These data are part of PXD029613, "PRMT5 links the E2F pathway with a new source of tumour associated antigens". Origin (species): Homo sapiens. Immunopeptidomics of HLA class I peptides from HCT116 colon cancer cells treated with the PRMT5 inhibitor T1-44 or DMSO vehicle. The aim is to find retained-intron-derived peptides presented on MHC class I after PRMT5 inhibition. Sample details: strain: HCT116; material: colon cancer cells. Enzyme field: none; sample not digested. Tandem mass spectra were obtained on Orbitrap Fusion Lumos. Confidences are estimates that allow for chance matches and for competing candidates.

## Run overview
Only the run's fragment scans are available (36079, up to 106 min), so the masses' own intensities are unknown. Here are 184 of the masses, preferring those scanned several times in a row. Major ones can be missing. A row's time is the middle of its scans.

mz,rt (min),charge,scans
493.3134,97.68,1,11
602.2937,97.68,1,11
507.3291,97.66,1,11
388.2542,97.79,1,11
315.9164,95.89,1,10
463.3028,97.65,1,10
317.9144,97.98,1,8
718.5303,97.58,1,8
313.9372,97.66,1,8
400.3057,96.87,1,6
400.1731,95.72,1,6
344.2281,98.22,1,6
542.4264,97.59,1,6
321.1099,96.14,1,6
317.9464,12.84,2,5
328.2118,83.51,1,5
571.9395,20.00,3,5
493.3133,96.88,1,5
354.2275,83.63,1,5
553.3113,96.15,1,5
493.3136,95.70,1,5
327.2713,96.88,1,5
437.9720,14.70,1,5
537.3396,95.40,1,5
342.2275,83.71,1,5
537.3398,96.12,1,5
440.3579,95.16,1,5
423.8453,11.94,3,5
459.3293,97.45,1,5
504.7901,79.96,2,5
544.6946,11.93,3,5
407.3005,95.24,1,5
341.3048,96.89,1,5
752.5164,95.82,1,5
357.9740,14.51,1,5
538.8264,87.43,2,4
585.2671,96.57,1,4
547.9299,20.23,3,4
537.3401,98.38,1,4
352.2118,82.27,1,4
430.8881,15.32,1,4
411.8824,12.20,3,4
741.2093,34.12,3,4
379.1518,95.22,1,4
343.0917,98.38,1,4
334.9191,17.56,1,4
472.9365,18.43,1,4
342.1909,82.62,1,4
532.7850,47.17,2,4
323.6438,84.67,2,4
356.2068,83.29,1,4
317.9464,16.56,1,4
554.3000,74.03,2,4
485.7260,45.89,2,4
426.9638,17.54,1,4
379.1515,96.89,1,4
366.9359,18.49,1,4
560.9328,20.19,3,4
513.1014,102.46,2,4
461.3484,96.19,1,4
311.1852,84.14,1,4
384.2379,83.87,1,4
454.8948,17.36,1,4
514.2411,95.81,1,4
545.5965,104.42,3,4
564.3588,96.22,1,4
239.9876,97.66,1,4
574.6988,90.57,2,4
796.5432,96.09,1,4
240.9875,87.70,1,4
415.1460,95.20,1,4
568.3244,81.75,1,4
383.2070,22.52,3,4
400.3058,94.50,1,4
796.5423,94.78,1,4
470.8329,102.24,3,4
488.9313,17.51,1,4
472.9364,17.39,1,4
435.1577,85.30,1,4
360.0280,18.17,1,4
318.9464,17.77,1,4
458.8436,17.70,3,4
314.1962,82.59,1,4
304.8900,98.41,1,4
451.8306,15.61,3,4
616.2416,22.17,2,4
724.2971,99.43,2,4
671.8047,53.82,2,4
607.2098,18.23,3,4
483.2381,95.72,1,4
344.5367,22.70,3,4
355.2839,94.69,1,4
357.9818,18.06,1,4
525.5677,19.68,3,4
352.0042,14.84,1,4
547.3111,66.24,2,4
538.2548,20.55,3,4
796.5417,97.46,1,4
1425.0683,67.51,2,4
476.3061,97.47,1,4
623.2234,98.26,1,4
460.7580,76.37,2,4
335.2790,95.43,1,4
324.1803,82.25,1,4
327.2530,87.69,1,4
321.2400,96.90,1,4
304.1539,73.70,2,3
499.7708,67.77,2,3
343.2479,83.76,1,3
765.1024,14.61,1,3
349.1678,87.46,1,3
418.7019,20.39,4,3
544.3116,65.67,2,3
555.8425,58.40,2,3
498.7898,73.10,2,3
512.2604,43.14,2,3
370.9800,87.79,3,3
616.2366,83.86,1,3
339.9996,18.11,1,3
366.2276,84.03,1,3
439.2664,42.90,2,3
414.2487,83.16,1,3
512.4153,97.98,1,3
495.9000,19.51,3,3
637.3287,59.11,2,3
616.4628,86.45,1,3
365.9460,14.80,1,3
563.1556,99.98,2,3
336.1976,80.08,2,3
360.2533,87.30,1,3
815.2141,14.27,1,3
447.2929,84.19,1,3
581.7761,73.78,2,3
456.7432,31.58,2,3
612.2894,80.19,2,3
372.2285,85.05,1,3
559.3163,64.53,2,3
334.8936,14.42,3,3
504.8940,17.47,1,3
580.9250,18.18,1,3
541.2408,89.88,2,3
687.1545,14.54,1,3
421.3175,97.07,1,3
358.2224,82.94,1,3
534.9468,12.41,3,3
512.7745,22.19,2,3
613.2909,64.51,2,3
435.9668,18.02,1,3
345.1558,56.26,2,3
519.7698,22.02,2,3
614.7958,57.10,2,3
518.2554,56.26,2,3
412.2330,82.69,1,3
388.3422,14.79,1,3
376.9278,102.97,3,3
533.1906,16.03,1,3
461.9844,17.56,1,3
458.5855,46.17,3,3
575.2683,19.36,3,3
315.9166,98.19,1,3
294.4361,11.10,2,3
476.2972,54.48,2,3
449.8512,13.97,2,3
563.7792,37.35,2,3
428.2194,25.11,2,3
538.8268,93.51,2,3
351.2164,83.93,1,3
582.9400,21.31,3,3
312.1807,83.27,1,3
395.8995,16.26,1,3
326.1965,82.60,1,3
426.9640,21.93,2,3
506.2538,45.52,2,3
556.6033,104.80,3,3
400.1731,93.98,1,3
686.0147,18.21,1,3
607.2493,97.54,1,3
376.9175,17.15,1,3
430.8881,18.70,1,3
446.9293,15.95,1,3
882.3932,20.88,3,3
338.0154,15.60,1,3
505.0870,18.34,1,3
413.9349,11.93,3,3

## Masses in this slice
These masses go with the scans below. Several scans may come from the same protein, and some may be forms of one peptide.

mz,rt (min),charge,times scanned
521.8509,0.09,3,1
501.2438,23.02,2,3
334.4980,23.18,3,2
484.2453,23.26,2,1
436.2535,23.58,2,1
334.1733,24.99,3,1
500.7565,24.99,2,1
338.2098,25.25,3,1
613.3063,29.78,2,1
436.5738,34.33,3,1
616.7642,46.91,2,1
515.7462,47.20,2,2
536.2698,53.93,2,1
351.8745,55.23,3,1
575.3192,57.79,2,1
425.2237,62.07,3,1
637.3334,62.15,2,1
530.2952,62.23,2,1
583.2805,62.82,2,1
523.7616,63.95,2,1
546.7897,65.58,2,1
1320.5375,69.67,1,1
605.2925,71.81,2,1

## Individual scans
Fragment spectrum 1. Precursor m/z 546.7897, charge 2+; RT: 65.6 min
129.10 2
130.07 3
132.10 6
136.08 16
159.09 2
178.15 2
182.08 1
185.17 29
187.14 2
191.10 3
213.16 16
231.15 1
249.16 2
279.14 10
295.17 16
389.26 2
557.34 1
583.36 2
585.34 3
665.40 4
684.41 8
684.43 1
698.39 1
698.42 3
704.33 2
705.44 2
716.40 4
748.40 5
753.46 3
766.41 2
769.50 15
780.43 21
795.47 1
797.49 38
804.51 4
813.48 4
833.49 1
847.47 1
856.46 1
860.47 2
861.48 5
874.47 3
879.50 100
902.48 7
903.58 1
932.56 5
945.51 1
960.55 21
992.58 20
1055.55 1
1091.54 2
Likeliest peptide: KLFPETWTA, probability 90%
From: NADH dehydrogenase [ubiquinone] 1 alpha subcomplex assembly factor 4 (NDUFAF4, Q9P032)
Fragment matches: 191.10 -> y2, 704.33 -> y6, 389.26 -> b3, 716.40 -> b6, 902.48 -> b7, 698.39 -> b6-H2O, 159.09 -> immonium W
Looks chimeric with: VLVDRTIYI [z=2] - 132.10 -> y1, 213.16 -> b2, 295.17 -> y2, 583.36 -> b5, 665.40 -> y5, 684.41 -> b6, 780.43 -> y6, 797.49 -> b7, 879.50 -> y7, 960.55 -> b8, 992.58 -> y8

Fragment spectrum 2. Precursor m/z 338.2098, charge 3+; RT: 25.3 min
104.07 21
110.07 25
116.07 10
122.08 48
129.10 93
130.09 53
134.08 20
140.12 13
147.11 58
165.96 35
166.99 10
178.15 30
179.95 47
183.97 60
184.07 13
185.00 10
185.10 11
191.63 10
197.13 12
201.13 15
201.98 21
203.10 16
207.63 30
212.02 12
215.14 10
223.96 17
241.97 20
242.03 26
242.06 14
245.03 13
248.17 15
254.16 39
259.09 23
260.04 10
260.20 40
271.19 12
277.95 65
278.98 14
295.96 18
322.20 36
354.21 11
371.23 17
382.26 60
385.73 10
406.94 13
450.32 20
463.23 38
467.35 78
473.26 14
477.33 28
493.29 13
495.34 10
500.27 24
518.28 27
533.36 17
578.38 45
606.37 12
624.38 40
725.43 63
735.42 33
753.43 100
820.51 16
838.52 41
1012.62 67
Likeliest peptide: PRKIEEIK, probability 99%
From: Large ribosomal subunit protein eL38 (RPL38, P63173)
Fragment matches: 147.11 -> y1, 260.20 -> y2, 518.28 -> y4, 254.16 -> b2, 382.26 -> b3, 191.63 -> b3 2+, 495.34 -> b4, 248.17 -> b4 2+, 624.38 -> b5, 753.43 -> b6, 129.10 -> y1-H2O, 130.09 -> y1-NH3, 371.23 -> y3-H2O, 500.27 -> y4-H2O, 477.33 -> b4-H2O, 606.37 -> b5-H2O, 735.42 -> b6-H2O, 467.35 -> a4, 725.43 -> a6, 1012.62 -> precursor

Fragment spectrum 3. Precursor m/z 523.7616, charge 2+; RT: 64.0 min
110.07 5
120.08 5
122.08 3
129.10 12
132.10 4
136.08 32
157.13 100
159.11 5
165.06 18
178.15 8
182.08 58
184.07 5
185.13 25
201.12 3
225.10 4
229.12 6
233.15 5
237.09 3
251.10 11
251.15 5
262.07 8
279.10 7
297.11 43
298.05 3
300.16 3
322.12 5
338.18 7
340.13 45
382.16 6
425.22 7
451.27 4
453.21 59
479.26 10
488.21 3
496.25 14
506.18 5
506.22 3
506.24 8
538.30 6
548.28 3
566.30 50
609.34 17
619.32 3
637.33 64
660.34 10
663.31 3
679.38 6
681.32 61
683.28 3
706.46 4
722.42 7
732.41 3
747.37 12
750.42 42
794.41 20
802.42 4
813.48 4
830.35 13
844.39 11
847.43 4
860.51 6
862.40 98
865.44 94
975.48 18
Likeliest peptide: ALDSHILDY, probability 99%
From: tRNA (guanine(6)-N(2))-methyltransferase THUMP3 (THUMPD3, Q9BV44)
Fragment matches: 182.08 -> y1, 297.11 -> y2, 660.34 -> y5, 747.37 -> y6, 862.40 -> y7, 975.48 -> y8, 185.13 -> b2, 300.16 -> b3, 637.33 -> b6, 750.42 -> b7, 865.44 -> b8, 279.10 -> y2-H2O, 844.39 -> y7-H2O, 506.24 -> b5-H2O, 619.32 -> b6-H2O, 732.41 -> b7-H2O, 847.43 -> b8-H2O, 157.13 -> a2, 609.34 -> a6, 722.42 -> a7, 201.12 -> int LD-CO, 225.10 -> int SH, 229.12 -> int LD, 251.15 -> int HI, 322.12 -> int DSH-H2O, 338.18 -> int SHI, 340.13 -> int DSH, 451.27 -> int SHIL, 453.21 -> int LDSH, 479.26 -> int HILD, 110.07 -> immonium H, 136.08 -> immonium Y

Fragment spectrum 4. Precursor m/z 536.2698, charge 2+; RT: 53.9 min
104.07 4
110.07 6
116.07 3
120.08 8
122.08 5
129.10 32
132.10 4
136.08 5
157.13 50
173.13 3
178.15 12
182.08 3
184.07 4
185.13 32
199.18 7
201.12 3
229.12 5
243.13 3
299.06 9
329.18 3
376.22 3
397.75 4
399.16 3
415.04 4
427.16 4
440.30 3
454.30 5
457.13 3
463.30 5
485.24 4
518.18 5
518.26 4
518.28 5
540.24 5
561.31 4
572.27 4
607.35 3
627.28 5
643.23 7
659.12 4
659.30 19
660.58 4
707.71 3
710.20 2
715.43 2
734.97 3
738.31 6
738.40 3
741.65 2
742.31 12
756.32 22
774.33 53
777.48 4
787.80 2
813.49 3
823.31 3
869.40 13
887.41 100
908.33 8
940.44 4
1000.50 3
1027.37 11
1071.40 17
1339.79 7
Likeliest peptide: ALLDSSHSEL, probability 99%
From: Protein PML (PML, P29590)
Fragment matches: 132.10 -> y1, 485.24 -> y4, 572.27 -> y5, 659.30 -> y6, 774.33 -> y7, 887.41 -> y8, 1000.50 -> y9, 185.13 -> b2, 940.44 -> b9, 243.13 -> y2-H2O, 756.32 -> y7-H2O, 869.40 -> y8-H2O, 157.13 -> a2, 201.12 -> int LD-CO, 229.12 -> int LD, 399.16 -> int SSHS, 427.16 -> int DSSH, 110.07 -> immonium H

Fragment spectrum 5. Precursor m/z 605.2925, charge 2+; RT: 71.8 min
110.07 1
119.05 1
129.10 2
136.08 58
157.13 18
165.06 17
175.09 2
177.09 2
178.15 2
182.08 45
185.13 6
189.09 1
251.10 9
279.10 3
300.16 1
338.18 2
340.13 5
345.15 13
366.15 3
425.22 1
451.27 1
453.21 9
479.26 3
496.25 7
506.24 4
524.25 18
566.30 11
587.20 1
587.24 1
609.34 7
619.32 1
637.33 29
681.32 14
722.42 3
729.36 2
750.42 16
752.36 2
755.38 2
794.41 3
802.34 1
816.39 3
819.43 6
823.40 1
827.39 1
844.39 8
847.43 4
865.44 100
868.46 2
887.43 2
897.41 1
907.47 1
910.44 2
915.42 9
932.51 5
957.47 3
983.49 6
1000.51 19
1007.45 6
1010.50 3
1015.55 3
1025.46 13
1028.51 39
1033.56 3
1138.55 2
Compared with scan 3, the neutral mass is about 163.06 Da heavier. Shared peaks include that scan's b2, b3, b6, b7, b8 and y1. Moved by the same mass: scan 3's y5 to 823.40 (y6 here), y6 to 910.44 (y7 here), y7 to 1025.46 (y8 here), y8 to 1138.55 (y9 here).
Likeliest peptide: ALDSHILDYY, probability 99%
From: tRNA (guanine(6)-N(2))-methyltransferase THUMP3 (THUMPD3, Q9BV44)
Fragment matches: 182.08 -> y1, 345.15 -> y2, 823.40 -> y6, 910.44 -> y7, 1025.46 -> y8, 1138.55 -> y9, 185.13 -> b2, 300.16 -> b3, 524.25 -> b5, 637.33 -> b6, 750.42 -> b7, 865.44 -> b8, 1028.51 -> b9, 1007.45 -> y8-H2O, 506.24 -> b5-H2O, 619.32 -> b6-H2O, 847.43 -> b8-H2O, 1010.50 -> b9-H2O, 157.13 -> a2, 496.25 -> a5, 609.34 -> a6, 722.42 -> a7, 1000.51 -> a9, 251.10 -> int DY-CO, 279.10 -> int DY, 338.18 -> int SHI, 340.13 -> int DSH, 451.27 -> int SHIL, 453.21 -> int LDSH, 479.26 -> int HILD, 110.07 -> immonium H, 136.08 -> immonium Y

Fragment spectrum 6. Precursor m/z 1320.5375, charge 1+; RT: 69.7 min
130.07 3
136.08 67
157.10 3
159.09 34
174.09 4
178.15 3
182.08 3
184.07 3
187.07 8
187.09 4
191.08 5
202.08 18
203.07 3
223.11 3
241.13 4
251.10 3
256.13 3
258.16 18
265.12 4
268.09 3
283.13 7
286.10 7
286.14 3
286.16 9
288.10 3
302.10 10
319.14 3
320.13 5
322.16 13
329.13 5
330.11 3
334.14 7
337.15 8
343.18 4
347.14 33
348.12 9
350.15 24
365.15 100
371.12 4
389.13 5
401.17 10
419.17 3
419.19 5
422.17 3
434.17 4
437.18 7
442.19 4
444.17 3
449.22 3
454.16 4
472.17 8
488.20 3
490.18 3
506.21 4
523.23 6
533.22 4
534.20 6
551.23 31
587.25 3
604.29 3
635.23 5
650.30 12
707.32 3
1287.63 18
Likeliest peptide: NSYWVGEDSTY, probability 99%
From: Large ribosomal subunit protein eL15 (RPL15, P61313)
Fragment matches: 182.08 -> y1, 283.13 -> y2, 202.08 -> b2, 365.15 -> b3, 551.23 -> b4, 650.30 -> b5, 707.32 -> b6, 265.12 -> y2-H2O, 174.09 -> a2, 337.15 -> a3, 523.23 -> a4, 157.10 -> int VG, 187.07 -> int GE, 203.07 -> int DS, 223.11 -> int SY-CO, 251.10 -> int SY, 258.16 -> int WV-CO, 286.14 -> int VGE, 286.16 -> int WV, 302.10 -> int GED, 322.16 -> int YW-CO, 343.18 -> int WVG, 350.15 -> int YW, 389.13 -> int GEDS, 401.17 -> int VGED, 419.17 -> int SYW-H2O, 437.18 -> int SYW, 449.22 -> int YWV, 136.08 -> immonium Y, 159.09 -> immonium W

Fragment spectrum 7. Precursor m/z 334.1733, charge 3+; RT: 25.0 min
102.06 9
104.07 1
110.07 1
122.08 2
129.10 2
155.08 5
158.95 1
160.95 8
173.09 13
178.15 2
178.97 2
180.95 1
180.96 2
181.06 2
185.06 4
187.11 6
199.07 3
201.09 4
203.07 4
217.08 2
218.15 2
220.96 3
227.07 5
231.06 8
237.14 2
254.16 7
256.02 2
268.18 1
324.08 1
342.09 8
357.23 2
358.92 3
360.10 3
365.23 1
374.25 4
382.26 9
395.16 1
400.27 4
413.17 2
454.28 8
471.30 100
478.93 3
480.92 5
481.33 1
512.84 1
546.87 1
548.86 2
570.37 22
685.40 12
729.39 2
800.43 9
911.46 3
Likeliest peptide: AEDDVPRKA, probability 99%
From: Transcription elongation factor A protein-like 4 (TCEAL4, Q96EI5)
Fragment matches: 218.15 -> y2, 374.25 -> y3, 471.30 -> y4, 570.37 -> y5, 685.40 -> y6, 800.43 -> y7, 201.09 -> b2, 911.46 -> b8, 357.23 -> y3-NH3, 454.28 -> y4-NH3, 173.09 -> a2, 203.07 -> int DD-CO, 231.06 -> int DD, 254.16 -> int PR, 342.09 -> int EDD-H2O, 360.10 -> int EDD, 382.26 -> int PRK, 481.33 -> int VPRK, 102.06 -> immonium E

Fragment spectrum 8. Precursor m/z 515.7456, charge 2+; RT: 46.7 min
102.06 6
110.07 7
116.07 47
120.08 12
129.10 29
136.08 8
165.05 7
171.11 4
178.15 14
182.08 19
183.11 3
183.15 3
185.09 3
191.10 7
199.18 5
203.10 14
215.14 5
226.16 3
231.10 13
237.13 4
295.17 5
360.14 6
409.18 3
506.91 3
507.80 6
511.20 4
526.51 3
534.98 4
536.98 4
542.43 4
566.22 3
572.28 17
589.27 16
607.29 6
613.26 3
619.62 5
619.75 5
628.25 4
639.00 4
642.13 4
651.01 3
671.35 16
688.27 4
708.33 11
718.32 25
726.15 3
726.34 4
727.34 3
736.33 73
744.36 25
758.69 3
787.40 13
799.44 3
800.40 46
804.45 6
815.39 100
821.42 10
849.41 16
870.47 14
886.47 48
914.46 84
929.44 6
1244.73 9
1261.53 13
Likeliest peptide: TEEVFRSY, probability 95%
From: Bcl-2 homologous antagonist/killer (BAK1, Q16611)
Fragment matches: 182.08 -> y1, 572.28 -> y4, 671.35 -> y5, 800.40 -> y6, 929.44 -> y7, 231.10 -> b2, 360.14 -> b3, 849.41 -> b7, 203.10 -> a2, 821.42 -> a7, 102.06 -> immonium E, 120.08 -> immonium F, 136.08 -> immonium Y

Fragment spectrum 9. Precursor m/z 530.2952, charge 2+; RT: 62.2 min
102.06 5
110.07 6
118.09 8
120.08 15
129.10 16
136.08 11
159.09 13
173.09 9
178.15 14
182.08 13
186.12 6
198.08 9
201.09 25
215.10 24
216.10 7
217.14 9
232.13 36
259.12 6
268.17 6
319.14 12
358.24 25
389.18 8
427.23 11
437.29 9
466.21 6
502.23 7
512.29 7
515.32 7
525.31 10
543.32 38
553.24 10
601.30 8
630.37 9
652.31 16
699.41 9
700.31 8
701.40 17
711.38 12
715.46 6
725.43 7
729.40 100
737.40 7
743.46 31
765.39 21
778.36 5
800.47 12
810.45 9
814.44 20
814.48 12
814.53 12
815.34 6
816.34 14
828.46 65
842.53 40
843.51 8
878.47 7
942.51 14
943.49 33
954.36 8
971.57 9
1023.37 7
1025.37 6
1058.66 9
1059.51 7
Likeliest peptide: KVDTVWVNV, probability 99%
From: tRNA (guanine(6)-N(2))-methyltransferase THUMP3 (THUMPD3, Q9BV44)
Fragment matches: 118.09 -> y1, 232.13 -> y2, 543.32 -> b5, 729.40 -> b6, 828.46 -> b7, 942.51 -> b8, 215.10 -> y2-NH3, 525.31 -> b5-H2O, 711.38 -> b6-H2O, 810.45 -> b7-H2O, 515.32 -> a5, 701.40 -> a6, 800.47 -> a7, 502.23 -> int DTVW, 159.09 -> immonium W
Looks chimeric with: NEDFSFHY [z=2] - 182.08 -> y1, 319.14 -> y2, 466.21 -> y3, 553.24 -> y4, 700.31 -> y5, 815.34 -> y6

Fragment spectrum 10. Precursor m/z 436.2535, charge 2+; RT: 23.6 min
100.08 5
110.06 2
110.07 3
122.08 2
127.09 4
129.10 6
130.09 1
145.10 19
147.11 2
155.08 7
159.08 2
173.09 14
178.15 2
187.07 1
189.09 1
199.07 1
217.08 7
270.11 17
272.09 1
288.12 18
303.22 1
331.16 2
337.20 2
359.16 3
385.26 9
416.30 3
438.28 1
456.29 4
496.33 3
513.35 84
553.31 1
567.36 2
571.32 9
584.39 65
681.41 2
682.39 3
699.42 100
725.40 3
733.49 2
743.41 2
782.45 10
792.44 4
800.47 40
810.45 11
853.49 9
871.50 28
Likeliest peptide: ATDAPLRK, probability 99%
From: PH domain leucine-rich repeat-containing protein phosphatase 1 (PHLPP1, O60346)
Fragment matches: 147.11 -> y1, 303.22 -> y2, 416.30 -> y3, 513.35 -> y4, 584.39 -> y5, 699.42 -> y6, 800.47 -> y7, 173.09 -> b2, 288.12 -> b3, 359.16 -> b4, 725.40 -> b7, 129.10 -> y1-H2O, 130.09 -> y1-NH3, 496.33 -> y4-NH3, 567.36 -> y5-NH3, 681.41 -> y6-H2O, 682.39 -> y6-NH3, 782.45 -> y7-H2O, 155.08 -> b2-H2O, 270.11 -> b3-H2O, 145.10 -> a2, 331.16 -> a4, 871.50 -> precursor, 159.08 -> int DA-CO, 187.07 -> int DA, 189.09 -> int TD-CO, 199.07 -> int TD-H2O, 217.08 -> int TD, 438.28 -> int APLR

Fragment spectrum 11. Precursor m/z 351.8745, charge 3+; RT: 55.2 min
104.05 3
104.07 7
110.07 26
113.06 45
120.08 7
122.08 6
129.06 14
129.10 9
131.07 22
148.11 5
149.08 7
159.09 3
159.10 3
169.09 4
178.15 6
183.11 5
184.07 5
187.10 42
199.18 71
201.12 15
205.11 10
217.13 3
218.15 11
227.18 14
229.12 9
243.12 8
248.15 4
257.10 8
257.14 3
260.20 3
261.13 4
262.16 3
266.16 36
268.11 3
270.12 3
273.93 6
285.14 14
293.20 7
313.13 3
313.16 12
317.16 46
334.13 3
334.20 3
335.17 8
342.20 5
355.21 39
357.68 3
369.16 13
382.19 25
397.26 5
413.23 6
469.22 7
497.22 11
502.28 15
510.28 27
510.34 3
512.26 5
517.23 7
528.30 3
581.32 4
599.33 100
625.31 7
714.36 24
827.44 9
Likeliest peptide: ILIDPFHKA, probability 99%
From: Large ribosomal subunit protein eL15 (RPL15, P61313)
Fragment matches: 218.15 -> y2, 355.21 -> y3, 502.28 -> y4, 599.33 -> y5, 714.36 -> y6, 357.68 -> y6 2+, 827.44 -> y7, 227.18 -> b2, 201.12 -> y2-NH3, 199.18 -> a2, 342.20 -> int LID, 382.19 -> int PFH, 413.23 -> int FHK, 497.22 -> int DPFH, 510.28 -> int PFHK, 110.07 -> immonium H, 120.08 -> immonium F

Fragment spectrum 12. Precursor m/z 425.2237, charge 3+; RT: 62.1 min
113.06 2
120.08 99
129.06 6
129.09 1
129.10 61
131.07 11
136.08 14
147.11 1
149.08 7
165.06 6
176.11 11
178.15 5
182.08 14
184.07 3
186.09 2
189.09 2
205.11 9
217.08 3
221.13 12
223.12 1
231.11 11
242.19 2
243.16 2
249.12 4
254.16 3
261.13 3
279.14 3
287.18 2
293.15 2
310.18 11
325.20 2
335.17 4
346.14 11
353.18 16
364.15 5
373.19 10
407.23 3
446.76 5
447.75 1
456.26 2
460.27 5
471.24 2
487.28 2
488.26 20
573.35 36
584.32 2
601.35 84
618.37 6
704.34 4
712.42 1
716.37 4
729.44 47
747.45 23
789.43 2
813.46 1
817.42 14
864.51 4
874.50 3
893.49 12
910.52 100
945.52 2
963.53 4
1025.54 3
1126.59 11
Likeliest peptide: FTDPRAYLKY, probability 99%
From: 1-acyl-sn-glycerol-3-phosphate acyltransferase delta (AGPAT4, Q9NRZ5)
Fragment matches: 182.08 -> y1, 310.18 -> y2, 813.46 -> y6, 910.52 -> y7, 1025.54 -> y8, 1126.59 -> y9, 249.12 -> b2, 364.15 -> b3, 293.15 -> y2-NH3, 893.49 -> y7-NH3, 231.11 -> b2-H2O, 346.14 -> b3-H2O, 221.13 -> a2, 189.09 -> int TD-CO, 217.08 -> int TD, 242.19 -> int LK, 254.16 -> int PR, 325.20 -> int PRA, 488.26 -> int PRAY, 601.35 -> int PRAYL, 729.44 -> int PRAYLK, 120.08 -> immonium F, 136.08 -> immonium Y

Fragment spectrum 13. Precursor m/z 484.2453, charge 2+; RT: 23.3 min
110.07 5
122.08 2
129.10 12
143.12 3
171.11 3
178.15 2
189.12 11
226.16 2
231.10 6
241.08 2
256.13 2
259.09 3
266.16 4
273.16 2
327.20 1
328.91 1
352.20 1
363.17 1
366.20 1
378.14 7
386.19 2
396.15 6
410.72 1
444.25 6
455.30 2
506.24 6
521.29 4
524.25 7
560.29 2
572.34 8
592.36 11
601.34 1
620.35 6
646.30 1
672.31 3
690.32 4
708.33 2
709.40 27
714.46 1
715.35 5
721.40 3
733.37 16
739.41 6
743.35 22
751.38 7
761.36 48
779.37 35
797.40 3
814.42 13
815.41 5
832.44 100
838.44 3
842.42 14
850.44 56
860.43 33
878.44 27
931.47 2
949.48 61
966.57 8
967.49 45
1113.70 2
Likeliest peptide: EEHKPSAVA, probability 99%
From: Protocadherin Fat 1 (FAT1, Q14517)
Fragment matches: 189.12 -> y2, 444.25 -> y5, 572.34 -> y6, 709.40 -> y7, 838.44 -> y8, 259.09 -> b2, 396.15 -> b3, 524.25 -> b4, 708.33 -> b6, 779.37 -> b7, 878.44 -> b8, 171.11 -> y2-H2O, 410.72 -> y8-H2O 2+, 241.08 -> b2-H2O, 378.14 -> b3-H2O, 506.24 -> b4-H2O, 690.32 -> b6-H2O, 761.36 -> b7-H2O, 860.43 -> b8-H2O, 231.10 -> a2, 751.38 -> a7, 850.44 -> a8, 967.49 -> precursor, 256.13 -> int PSA, 110.07 -> immonium H

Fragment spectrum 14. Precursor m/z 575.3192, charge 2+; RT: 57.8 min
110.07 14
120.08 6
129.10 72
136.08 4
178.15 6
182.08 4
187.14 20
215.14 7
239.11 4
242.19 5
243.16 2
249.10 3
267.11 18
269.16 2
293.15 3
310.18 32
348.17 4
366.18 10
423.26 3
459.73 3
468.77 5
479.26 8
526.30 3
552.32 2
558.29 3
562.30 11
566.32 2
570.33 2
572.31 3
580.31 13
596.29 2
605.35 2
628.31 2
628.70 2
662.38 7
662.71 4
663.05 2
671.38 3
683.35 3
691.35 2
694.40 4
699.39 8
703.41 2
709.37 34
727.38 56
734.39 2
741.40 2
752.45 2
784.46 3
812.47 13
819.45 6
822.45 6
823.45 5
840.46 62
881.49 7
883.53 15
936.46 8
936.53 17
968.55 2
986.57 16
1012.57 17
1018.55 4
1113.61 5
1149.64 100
Likeliest peptide: HEVLTFIKY, probability 99%
From: Heterogeneous nuclear ribonucleoprotein L-like (HNRNPLL, Q8WVV9)
Fragment matches: 182.08 -> y1, 310.18 -> y2, 423.26 -> y3, 570.33 -> y4, 671.38 -> y5, 784.46 -> y6, 883.53 -> y7, 1012.57 -> y8, 267.11 -> b2, 366.18 -> b3, 479.26 -> b4, 580.31 -> b5, 727.38 -> b6, 840.46 -> b7, 968.55 -> b8, 293.15 -> y2-NH3, 552.32 -> y4-H2O, 249.10 -> b2-H2O, 348.17 -> b3-H2O, 562.30 -> b5-H2O, 709.37 -> b6-H2O, 822.45 -> b7-H2O, 239.11 -> a2, 699.39 -> a6, 812.47 -> a7, 566.32 -> precursor-H2O 2+, 1149.64 -> precursor, 187.14 -> int LT-CO, 215.14 -> int LT, 242.19 -> int IK, 110.07 -> immonium H, 120.08 -> immonium F, 136.08 -> immonium Y

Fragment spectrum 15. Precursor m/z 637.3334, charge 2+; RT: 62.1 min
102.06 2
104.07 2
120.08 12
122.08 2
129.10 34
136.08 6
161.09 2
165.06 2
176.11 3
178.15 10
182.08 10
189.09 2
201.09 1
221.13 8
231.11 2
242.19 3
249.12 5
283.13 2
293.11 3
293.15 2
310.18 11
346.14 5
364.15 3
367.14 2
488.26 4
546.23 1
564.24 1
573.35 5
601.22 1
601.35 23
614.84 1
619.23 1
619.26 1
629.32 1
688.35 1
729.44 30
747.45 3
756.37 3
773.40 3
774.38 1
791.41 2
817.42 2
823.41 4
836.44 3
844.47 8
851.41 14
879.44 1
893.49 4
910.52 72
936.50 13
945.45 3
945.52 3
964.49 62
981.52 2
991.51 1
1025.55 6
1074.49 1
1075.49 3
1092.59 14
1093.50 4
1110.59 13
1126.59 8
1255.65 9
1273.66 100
The same neutral mass as scan 12, at another charge and at about the same time. Shared peaks include scan 12's b2, b3, y1, y2, y7, y8 and y9.
Likeliest peptide: FTDPRAYLKY, probability 99%
From: 1-acyl-sn-glycerol-3-phosphate acyltransferase delta (AGPAT4, Q9NRZ5)
Fragment matches: 182.08 -> y1, 310.18 -> y2, 910.52 -> y7, 1025.55 -> y8, 1126.59 -> y9, 249.12 -> b2, 364.15 -> b3, 688.35 -> b6, 851.41 -> b7, 964.49 -> b8, 1092.59 -> b9, 293.15 -> y2-NH3, 893.49 -> y7-NH3, 231.11 -> b2-H2O, 346.14 -> b3-H2O, 221.13 -> a2, 823.41 -> a7, 936.50 -> a8, 1273.66 -> precursor, 242.19 -> int LK, 488.26 -> int PRAY, 601.35 -> int PRAYL, 729.44 -> int PRAYLK, 120.08 -> immonium F, 136.08 -> immonium Y

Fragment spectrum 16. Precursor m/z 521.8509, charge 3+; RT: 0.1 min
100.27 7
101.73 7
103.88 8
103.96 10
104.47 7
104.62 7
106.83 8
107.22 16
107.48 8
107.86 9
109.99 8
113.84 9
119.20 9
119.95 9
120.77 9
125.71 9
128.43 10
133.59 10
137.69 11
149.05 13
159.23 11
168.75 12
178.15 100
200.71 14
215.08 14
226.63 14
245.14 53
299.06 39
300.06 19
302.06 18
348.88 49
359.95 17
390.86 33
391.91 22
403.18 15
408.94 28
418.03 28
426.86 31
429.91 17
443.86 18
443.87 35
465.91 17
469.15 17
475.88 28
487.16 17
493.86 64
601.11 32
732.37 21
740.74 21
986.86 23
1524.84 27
Likeliest peptide: unassigned

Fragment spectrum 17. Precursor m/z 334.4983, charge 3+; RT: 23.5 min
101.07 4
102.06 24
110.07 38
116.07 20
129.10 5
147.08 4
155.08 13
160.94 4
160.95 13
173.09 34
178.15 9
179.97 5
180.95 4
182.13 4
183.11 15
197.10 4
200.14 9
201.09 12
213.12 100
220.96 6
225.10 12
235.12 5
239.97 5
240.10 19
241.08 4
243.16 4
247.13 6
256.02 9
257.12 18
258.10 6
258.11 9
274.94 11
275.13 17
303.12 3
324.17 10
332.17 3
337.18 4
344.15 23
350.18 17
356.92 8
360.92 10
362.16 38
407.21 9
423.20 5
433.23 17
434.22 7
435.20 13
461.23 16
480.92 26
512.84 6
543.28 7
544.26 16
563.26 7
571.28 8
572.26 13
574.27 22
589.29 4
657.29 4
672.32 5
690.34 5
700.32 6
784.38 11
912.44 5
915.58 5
Likeliest peptide: AEQVSHHPP, probability 99%
From: Oxysterol-binding protein-related protein 9 (OSBPL9, Q96SU4) (or a close relative)
Fragment matches: 116.07 -> y1, 213.12 -> y2, 350.18 -> y3, 574.27 -> y5, 337.18 -> y6 2+, 201.09 -> b2, 332.17 -> y3-H2O, 784.38 -> y7-NH3, 912.44 -> y8-H2O, 435.20 -> b8-NH3 2+, 173.09 -> a2, 324.17 -> int VSH, 344.15 -> int SHH-H2O, 362.16 -> int SHH, 461.23 -> int VSHH, 101.07 -> immonium Q, 102.06 -> immonium E, 110.07 -> immonium H

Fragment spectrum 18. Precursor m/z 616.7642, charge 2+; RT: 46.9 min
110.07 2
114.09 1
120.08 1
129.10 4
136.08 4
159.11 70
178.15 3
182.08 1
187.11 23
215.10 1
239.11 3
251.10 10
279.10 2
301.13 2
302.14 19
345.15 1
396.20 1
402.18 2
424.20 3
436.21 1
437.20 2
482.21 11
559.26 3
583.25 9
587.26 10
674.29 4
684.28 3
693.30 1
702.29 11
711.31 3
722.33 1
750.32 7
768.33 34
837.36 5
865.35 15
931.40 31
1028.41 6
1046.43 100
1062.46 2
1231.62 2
Likeliest peptide: SVDYGQTHYY, probability 99%
From: Protein Smaug homolog 1 (SAMD4A, Q9UPU9)
Fragment matches: 182.08 -> y1, 345.15 -> y2, 482.21 -> y3, 583.25 -> y4, 711.31 -> y5, 768.33 -> y6, 931.40 -> y7, 1046.43 -> y8, 187.11 -> b2, 302.14 -> b3, 693.30 -> y5-H2O, 750.32 -> y6-H2O, 1028.41 -> y8-H2O, 159.11 -> a2, 215.10 -> int VD, 239.11 -> int TH, 251.10 -> int DY-CO, 279.10 -> int DY, 301.13 -> int HY, 402.18 -> int THY, 424.20 -> int GQTH, 110.07 -> immonium H, 136.08 -> immonium Y

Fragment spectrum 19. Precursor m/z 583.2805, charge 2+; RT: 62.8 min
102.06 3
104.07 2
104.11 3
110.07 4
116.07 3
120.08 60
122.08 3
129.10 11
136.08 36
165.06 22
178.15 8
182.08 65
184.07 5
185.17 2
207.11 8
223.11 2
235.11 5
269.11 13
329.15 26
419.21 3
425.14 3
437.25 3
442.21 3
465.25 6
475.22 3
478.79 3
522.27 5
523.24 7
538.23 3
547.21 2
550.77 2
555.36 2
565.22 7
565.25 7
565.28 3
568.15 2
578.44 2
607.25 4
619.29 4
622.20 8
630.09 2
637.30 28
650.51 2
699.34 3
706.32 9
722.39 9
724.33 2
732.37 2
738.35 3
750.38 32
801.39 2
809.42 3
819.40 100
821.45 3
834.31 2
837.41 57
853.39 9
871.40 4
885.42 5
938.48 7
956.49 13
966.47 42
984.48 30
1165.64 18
Likeliest peptide: LVDHGDISFY, probability 95%
From: tRNA-splicing endonuclease subunit Sen54 (TSEN54, Q7Z6J9)
Fragment matches: 182.08 -> y1, 329.15 -> y2, 465.25 -> b4, 522.27 -> b5, 637.30 -> b6, 750.38 -> b7, 837.41 -> b8, 419.21 -> b8 2+, 984.48 -> b9, 619.29 -> b6-H2O, 732.37 -> b7-H2O, 819.40 -> b8-H2O, 966.47 -> b9-H2O, 185.17 -> a2, 437.25 -> a4, 722.39 -> a7, 809.42 -> a8, 956.49 -> a9, 207.11 -> int SF-CO, 235.11 -> int SF, 425.14 -> int DHGD, 110.07 -> immonium H, 120.08 -> immonium F, 136.08 -> immonium Y

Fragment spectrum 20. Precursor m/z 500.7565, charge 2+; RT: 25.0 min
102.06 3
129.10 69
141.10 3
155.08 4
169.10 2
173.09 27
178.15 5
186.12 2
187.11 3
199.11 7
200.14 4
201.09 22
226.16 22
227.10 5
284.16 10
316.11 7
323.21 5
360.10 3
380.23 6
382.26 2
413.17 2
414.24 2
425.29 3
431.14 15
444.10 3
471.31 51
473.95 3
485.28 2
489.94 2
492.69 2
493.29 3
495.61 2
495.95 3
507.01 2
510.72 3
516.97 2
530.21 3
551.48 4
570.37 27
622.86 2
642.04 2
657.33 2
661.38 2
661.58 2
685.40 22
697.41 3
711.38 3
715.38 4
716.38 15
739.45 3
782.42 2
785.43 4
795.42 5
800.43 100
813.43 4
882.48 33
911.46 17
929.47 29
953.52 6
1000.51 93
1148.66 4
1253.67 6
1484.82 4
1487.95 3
The same neutral mass as scan 7, at another charge and at about the same time. Recurring here: scan 7's b2, b8, y4, y5, y6 and y7.
Likeliest peptide: AEDDVPRKA, probability 99%
From: Transcription elongation factor A protein-like 4 (TCEAL4, Q96EI5)
Fragment matches: 471.31 -> y4, 570.37 -> y5, 685.40 -> y6, 800.43 -> y7, 929.47 -> y8, 201.09 -> b2, 316.11 -> b3, 431.14 -> b4, 530.21 -> b5, 911.46 -> b8, 200.14 -> y2-H2O, 782.42 -> y7-H2O, 173.09 -> a2, 1000.51 -> precursor, 360.10 -> int EDD, 382.26 -> int PRK, 102.06 -> immonium E

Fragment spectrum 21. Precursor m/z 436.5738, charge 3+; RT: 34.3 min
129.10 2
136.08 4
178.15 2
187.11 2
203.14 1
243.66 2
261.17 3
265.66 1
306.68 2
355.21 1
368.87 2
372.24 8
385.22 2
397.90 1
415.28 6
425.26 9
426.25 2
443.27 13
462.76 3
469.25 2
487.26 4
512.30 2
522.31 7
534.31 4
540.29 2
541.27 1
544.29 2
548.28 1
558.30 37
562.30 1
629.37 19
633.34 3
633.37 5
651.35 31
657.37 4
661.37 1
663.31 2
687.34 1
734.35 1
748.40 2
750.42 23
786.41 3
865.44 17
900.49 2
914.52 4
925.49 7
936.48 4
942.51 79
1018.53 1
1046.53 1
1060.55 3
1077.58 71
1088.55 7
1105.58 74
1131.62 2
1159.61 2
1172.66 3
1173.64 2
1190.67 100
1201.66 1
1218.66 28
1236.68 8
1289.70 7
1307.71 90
Likeliest peptide: RSKADVERYIA, probability 99%
From: E3 SUMO-protein ligase RanBP2 (RANBP2, P49792)
Fragment matches: 203.14 -> y2, 522.31 -> y4, 651.35 -> y5, 750.42 -> y6, 865.44 -> y7, 936.48 -> y8, 372.24 -> b3, 443.27 -> b4, 558.30 -> b5, 657.37 -> b6, 786.41 -> b7, 942.51 -> b8, 1105.58 -> b9, 1218.66 -> b10, 633.34 -> y5-H2O, 355.21 -> b3-NH3, 425.26 -> b4-H2O, 426.25 -> b4-NH3, 540.29 -> b5-H2O, 541.27 -> b5-NH3, 925.49 -> b8-NH3, 462.76 -> b8-H2O 2+, 1088.55 -> b9-NH3, 544.29 -> b9-H2O 2+, 415.28 -> a4, 629.37 -> a6, 914.52 -> a8, 1077.58 -> a9, 1190.67 -> a10, 1307.71 -> precursor, 385.22 -> int VER, 548.28 -> int VERY, 562.30 -> int ERYI, 136.08 -> immonium Y

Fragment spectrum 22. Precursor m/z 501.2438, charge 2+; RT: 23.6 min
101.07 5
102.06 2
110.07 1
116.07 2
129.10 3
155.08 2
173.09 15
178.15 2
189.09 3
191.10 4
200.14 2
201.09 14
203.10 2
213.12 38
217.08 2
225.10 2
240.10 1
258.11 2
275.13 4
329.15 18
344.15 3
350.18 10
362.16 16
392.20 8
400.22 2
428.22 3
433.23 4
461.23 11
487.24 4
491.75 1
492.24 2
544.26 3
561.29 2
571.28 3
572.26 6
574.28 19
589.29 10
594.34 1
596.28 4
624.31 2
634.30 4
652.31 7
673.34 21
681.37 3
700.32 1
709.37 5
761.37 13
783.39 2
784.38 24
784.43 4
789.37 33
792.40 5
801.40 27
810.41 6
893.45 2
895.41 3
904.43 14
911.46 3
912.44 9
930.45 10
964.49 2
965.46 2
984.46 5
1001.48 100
Same neutral mass as scan 17, at another charge and at about the same time. The peaks in common include scan 17's b2, y1, y2, y3 and y5.
Likeliest peptide: AEQVSHHPP, probability 99%
From: Oxysterol-binding protein-related protein 9 (OSBPL9, Q96SU4) (or a close relative)
Fragment matches: 116.07 -> y1, 213.12 -> y2, 350.18 -> y3, 487.24 -> y4, 574.28 -> y5, 673.34 -> y6, 801.40 -> y7, 930.45 -> y8, 201.09 -> b2, 329.15 -> b3, 428.22 -> b4, 652.31 -> b6, 789.37 -> b7, 783.39 -> y7-H2O, 784.38 -> y7-NH3, 392.20 -> y7-H2O 2+, 912.44 -> y8-H2O, 634.30 -> b6-H2O, 173.09 -> a2, 400.22 -> a4, 624.31 -> a6, 761.37 -> a7, 492.24 -> precursor-H2O 2+, 1001.48 -> precursor, 225.10 -> int SH, 240.10 -> int EQ-H2O, 258.11 -> int EQ, 275.13 -> int HH, 344.15 -> int SHH-H2O, 362.16 -> int SHH, 461.23 -> int VSHH, 101.07 -> immonium Q, 102.06 -> immonium E, 110.07 -> immonium H

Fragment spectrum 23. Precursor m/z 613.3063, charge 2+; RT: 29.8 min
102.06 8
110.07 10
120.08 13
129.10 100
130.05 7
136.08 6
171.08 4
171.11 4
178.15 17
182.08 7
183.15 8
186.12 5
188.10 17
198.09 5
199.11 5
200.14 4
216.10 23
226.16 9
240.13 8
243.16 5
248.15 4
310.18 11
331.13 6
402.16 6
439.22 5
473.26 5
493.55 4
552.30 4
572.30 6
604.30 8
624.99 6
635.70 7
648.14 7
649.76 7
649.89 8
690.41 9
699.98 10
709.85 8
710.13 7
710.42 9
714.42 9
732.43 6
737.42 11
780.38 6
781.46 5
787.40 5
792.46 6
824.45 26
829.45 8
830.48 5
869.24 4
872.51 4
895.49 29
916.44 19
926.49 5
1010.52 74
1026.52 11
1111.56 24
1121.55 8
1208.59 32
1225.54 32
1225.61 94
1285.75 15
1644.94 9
Likeliest peptide: NTDASGKIEKY, probability 99%
From: LIM domain and actin-binding protein 1 (LIMA1, Q9UHB6)
Fragment matches: 182.08 -> y1, 310.18 -> y2, 439.22 -> y3, 552.30 -> y4, 737.42 -> y6, 824.45 -> y7, 895.49 -> y8, 1010.52 -> y9, 1111.56 -> y10, 216.10 -> b2, 331.13 -> b3, 402.16 -> b4, 787.40 -> b8, 916.44 -> b9, 198.09 -> b2-H2O, 1026.52 -> b10-H2O, 188.10 -> a2, 604.30 -> precursor-H2O 2+, 1225.61 -> precursor, 102.06 -> immonium E, 136.08 -> immonium Y

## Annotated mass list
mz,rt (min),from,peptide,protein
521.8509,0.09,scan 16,unknown,-
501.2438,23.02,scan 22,AEQVSHHPP,OSBPL9 (or a close relative)
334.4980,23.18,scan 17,AEQVSHHPP,OSBPL9 (or a close relative)
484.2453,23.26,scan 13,EEHKPSAVA,FAT1
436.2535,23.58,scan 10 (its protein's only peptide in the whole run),ATDAPLRK,PHLPP1 (rests on one peptide)
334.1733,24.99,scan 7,AEDDVPRKA,TCEAL4
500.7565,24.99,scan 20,AEDDVPRKA,TCEAL4
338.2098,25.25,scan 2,PRKIEEIK,RPL38
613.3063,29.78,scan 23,NTDASGKIEKY,LIMA1
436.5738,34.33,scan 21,RSKADVERYIA,RANBP2
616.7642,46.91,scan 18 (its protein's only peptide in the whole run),SVDYGQTHYY,SAMD4A (rests on one peptide)
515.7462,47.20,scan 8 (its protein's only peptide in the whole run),TEEVFRSY,BAK1 (rests on one peptide)
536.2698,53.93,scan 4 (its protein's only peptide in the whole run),ALLDSSHSEL,PML (rests on one peptide)
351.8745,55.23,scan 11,ILIDPFHKA,RPL15
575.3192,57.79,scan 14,HEVLTFIKY,HNRNPLL
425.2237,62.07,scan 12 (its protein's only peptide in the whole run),FTDPRAYLKY,AGPAT4 (rests on one peptide)
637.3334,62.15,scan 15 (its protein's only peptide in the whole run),FTDPRAYLKY,AGPAT4 (rests on one peptide)
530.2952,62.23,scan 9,KVDTVWVNV,THUMPD3
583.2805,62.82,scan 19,LVDHGDISFY,TSEN54
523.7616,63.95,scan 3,ALDSHILDY,THUMPD3
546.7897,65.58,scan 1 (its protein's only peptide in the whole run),KLFPETWTA,NDUFAF4 (rests on one peptide)
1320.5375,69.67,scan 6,NSYWVGEDSTY,RPL15
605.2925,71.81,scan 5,ALDSHILDYY,THUMPD3

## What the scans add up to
- Scans 3, 5 and 9: 3 peptides of tRNA (guanine(6)-N(2))-methyltransferase THUMP3 (THUMPD3, Q9BV44). These scans cover residues 179-188 and 464-472 of its 507 residues.
- Scans 6 and 11: 2 peptides of Large ribosomal subunit protein eL15 (RPL15, P61313). These scans cover residues 117-127 and 133-141 of its 204 residues.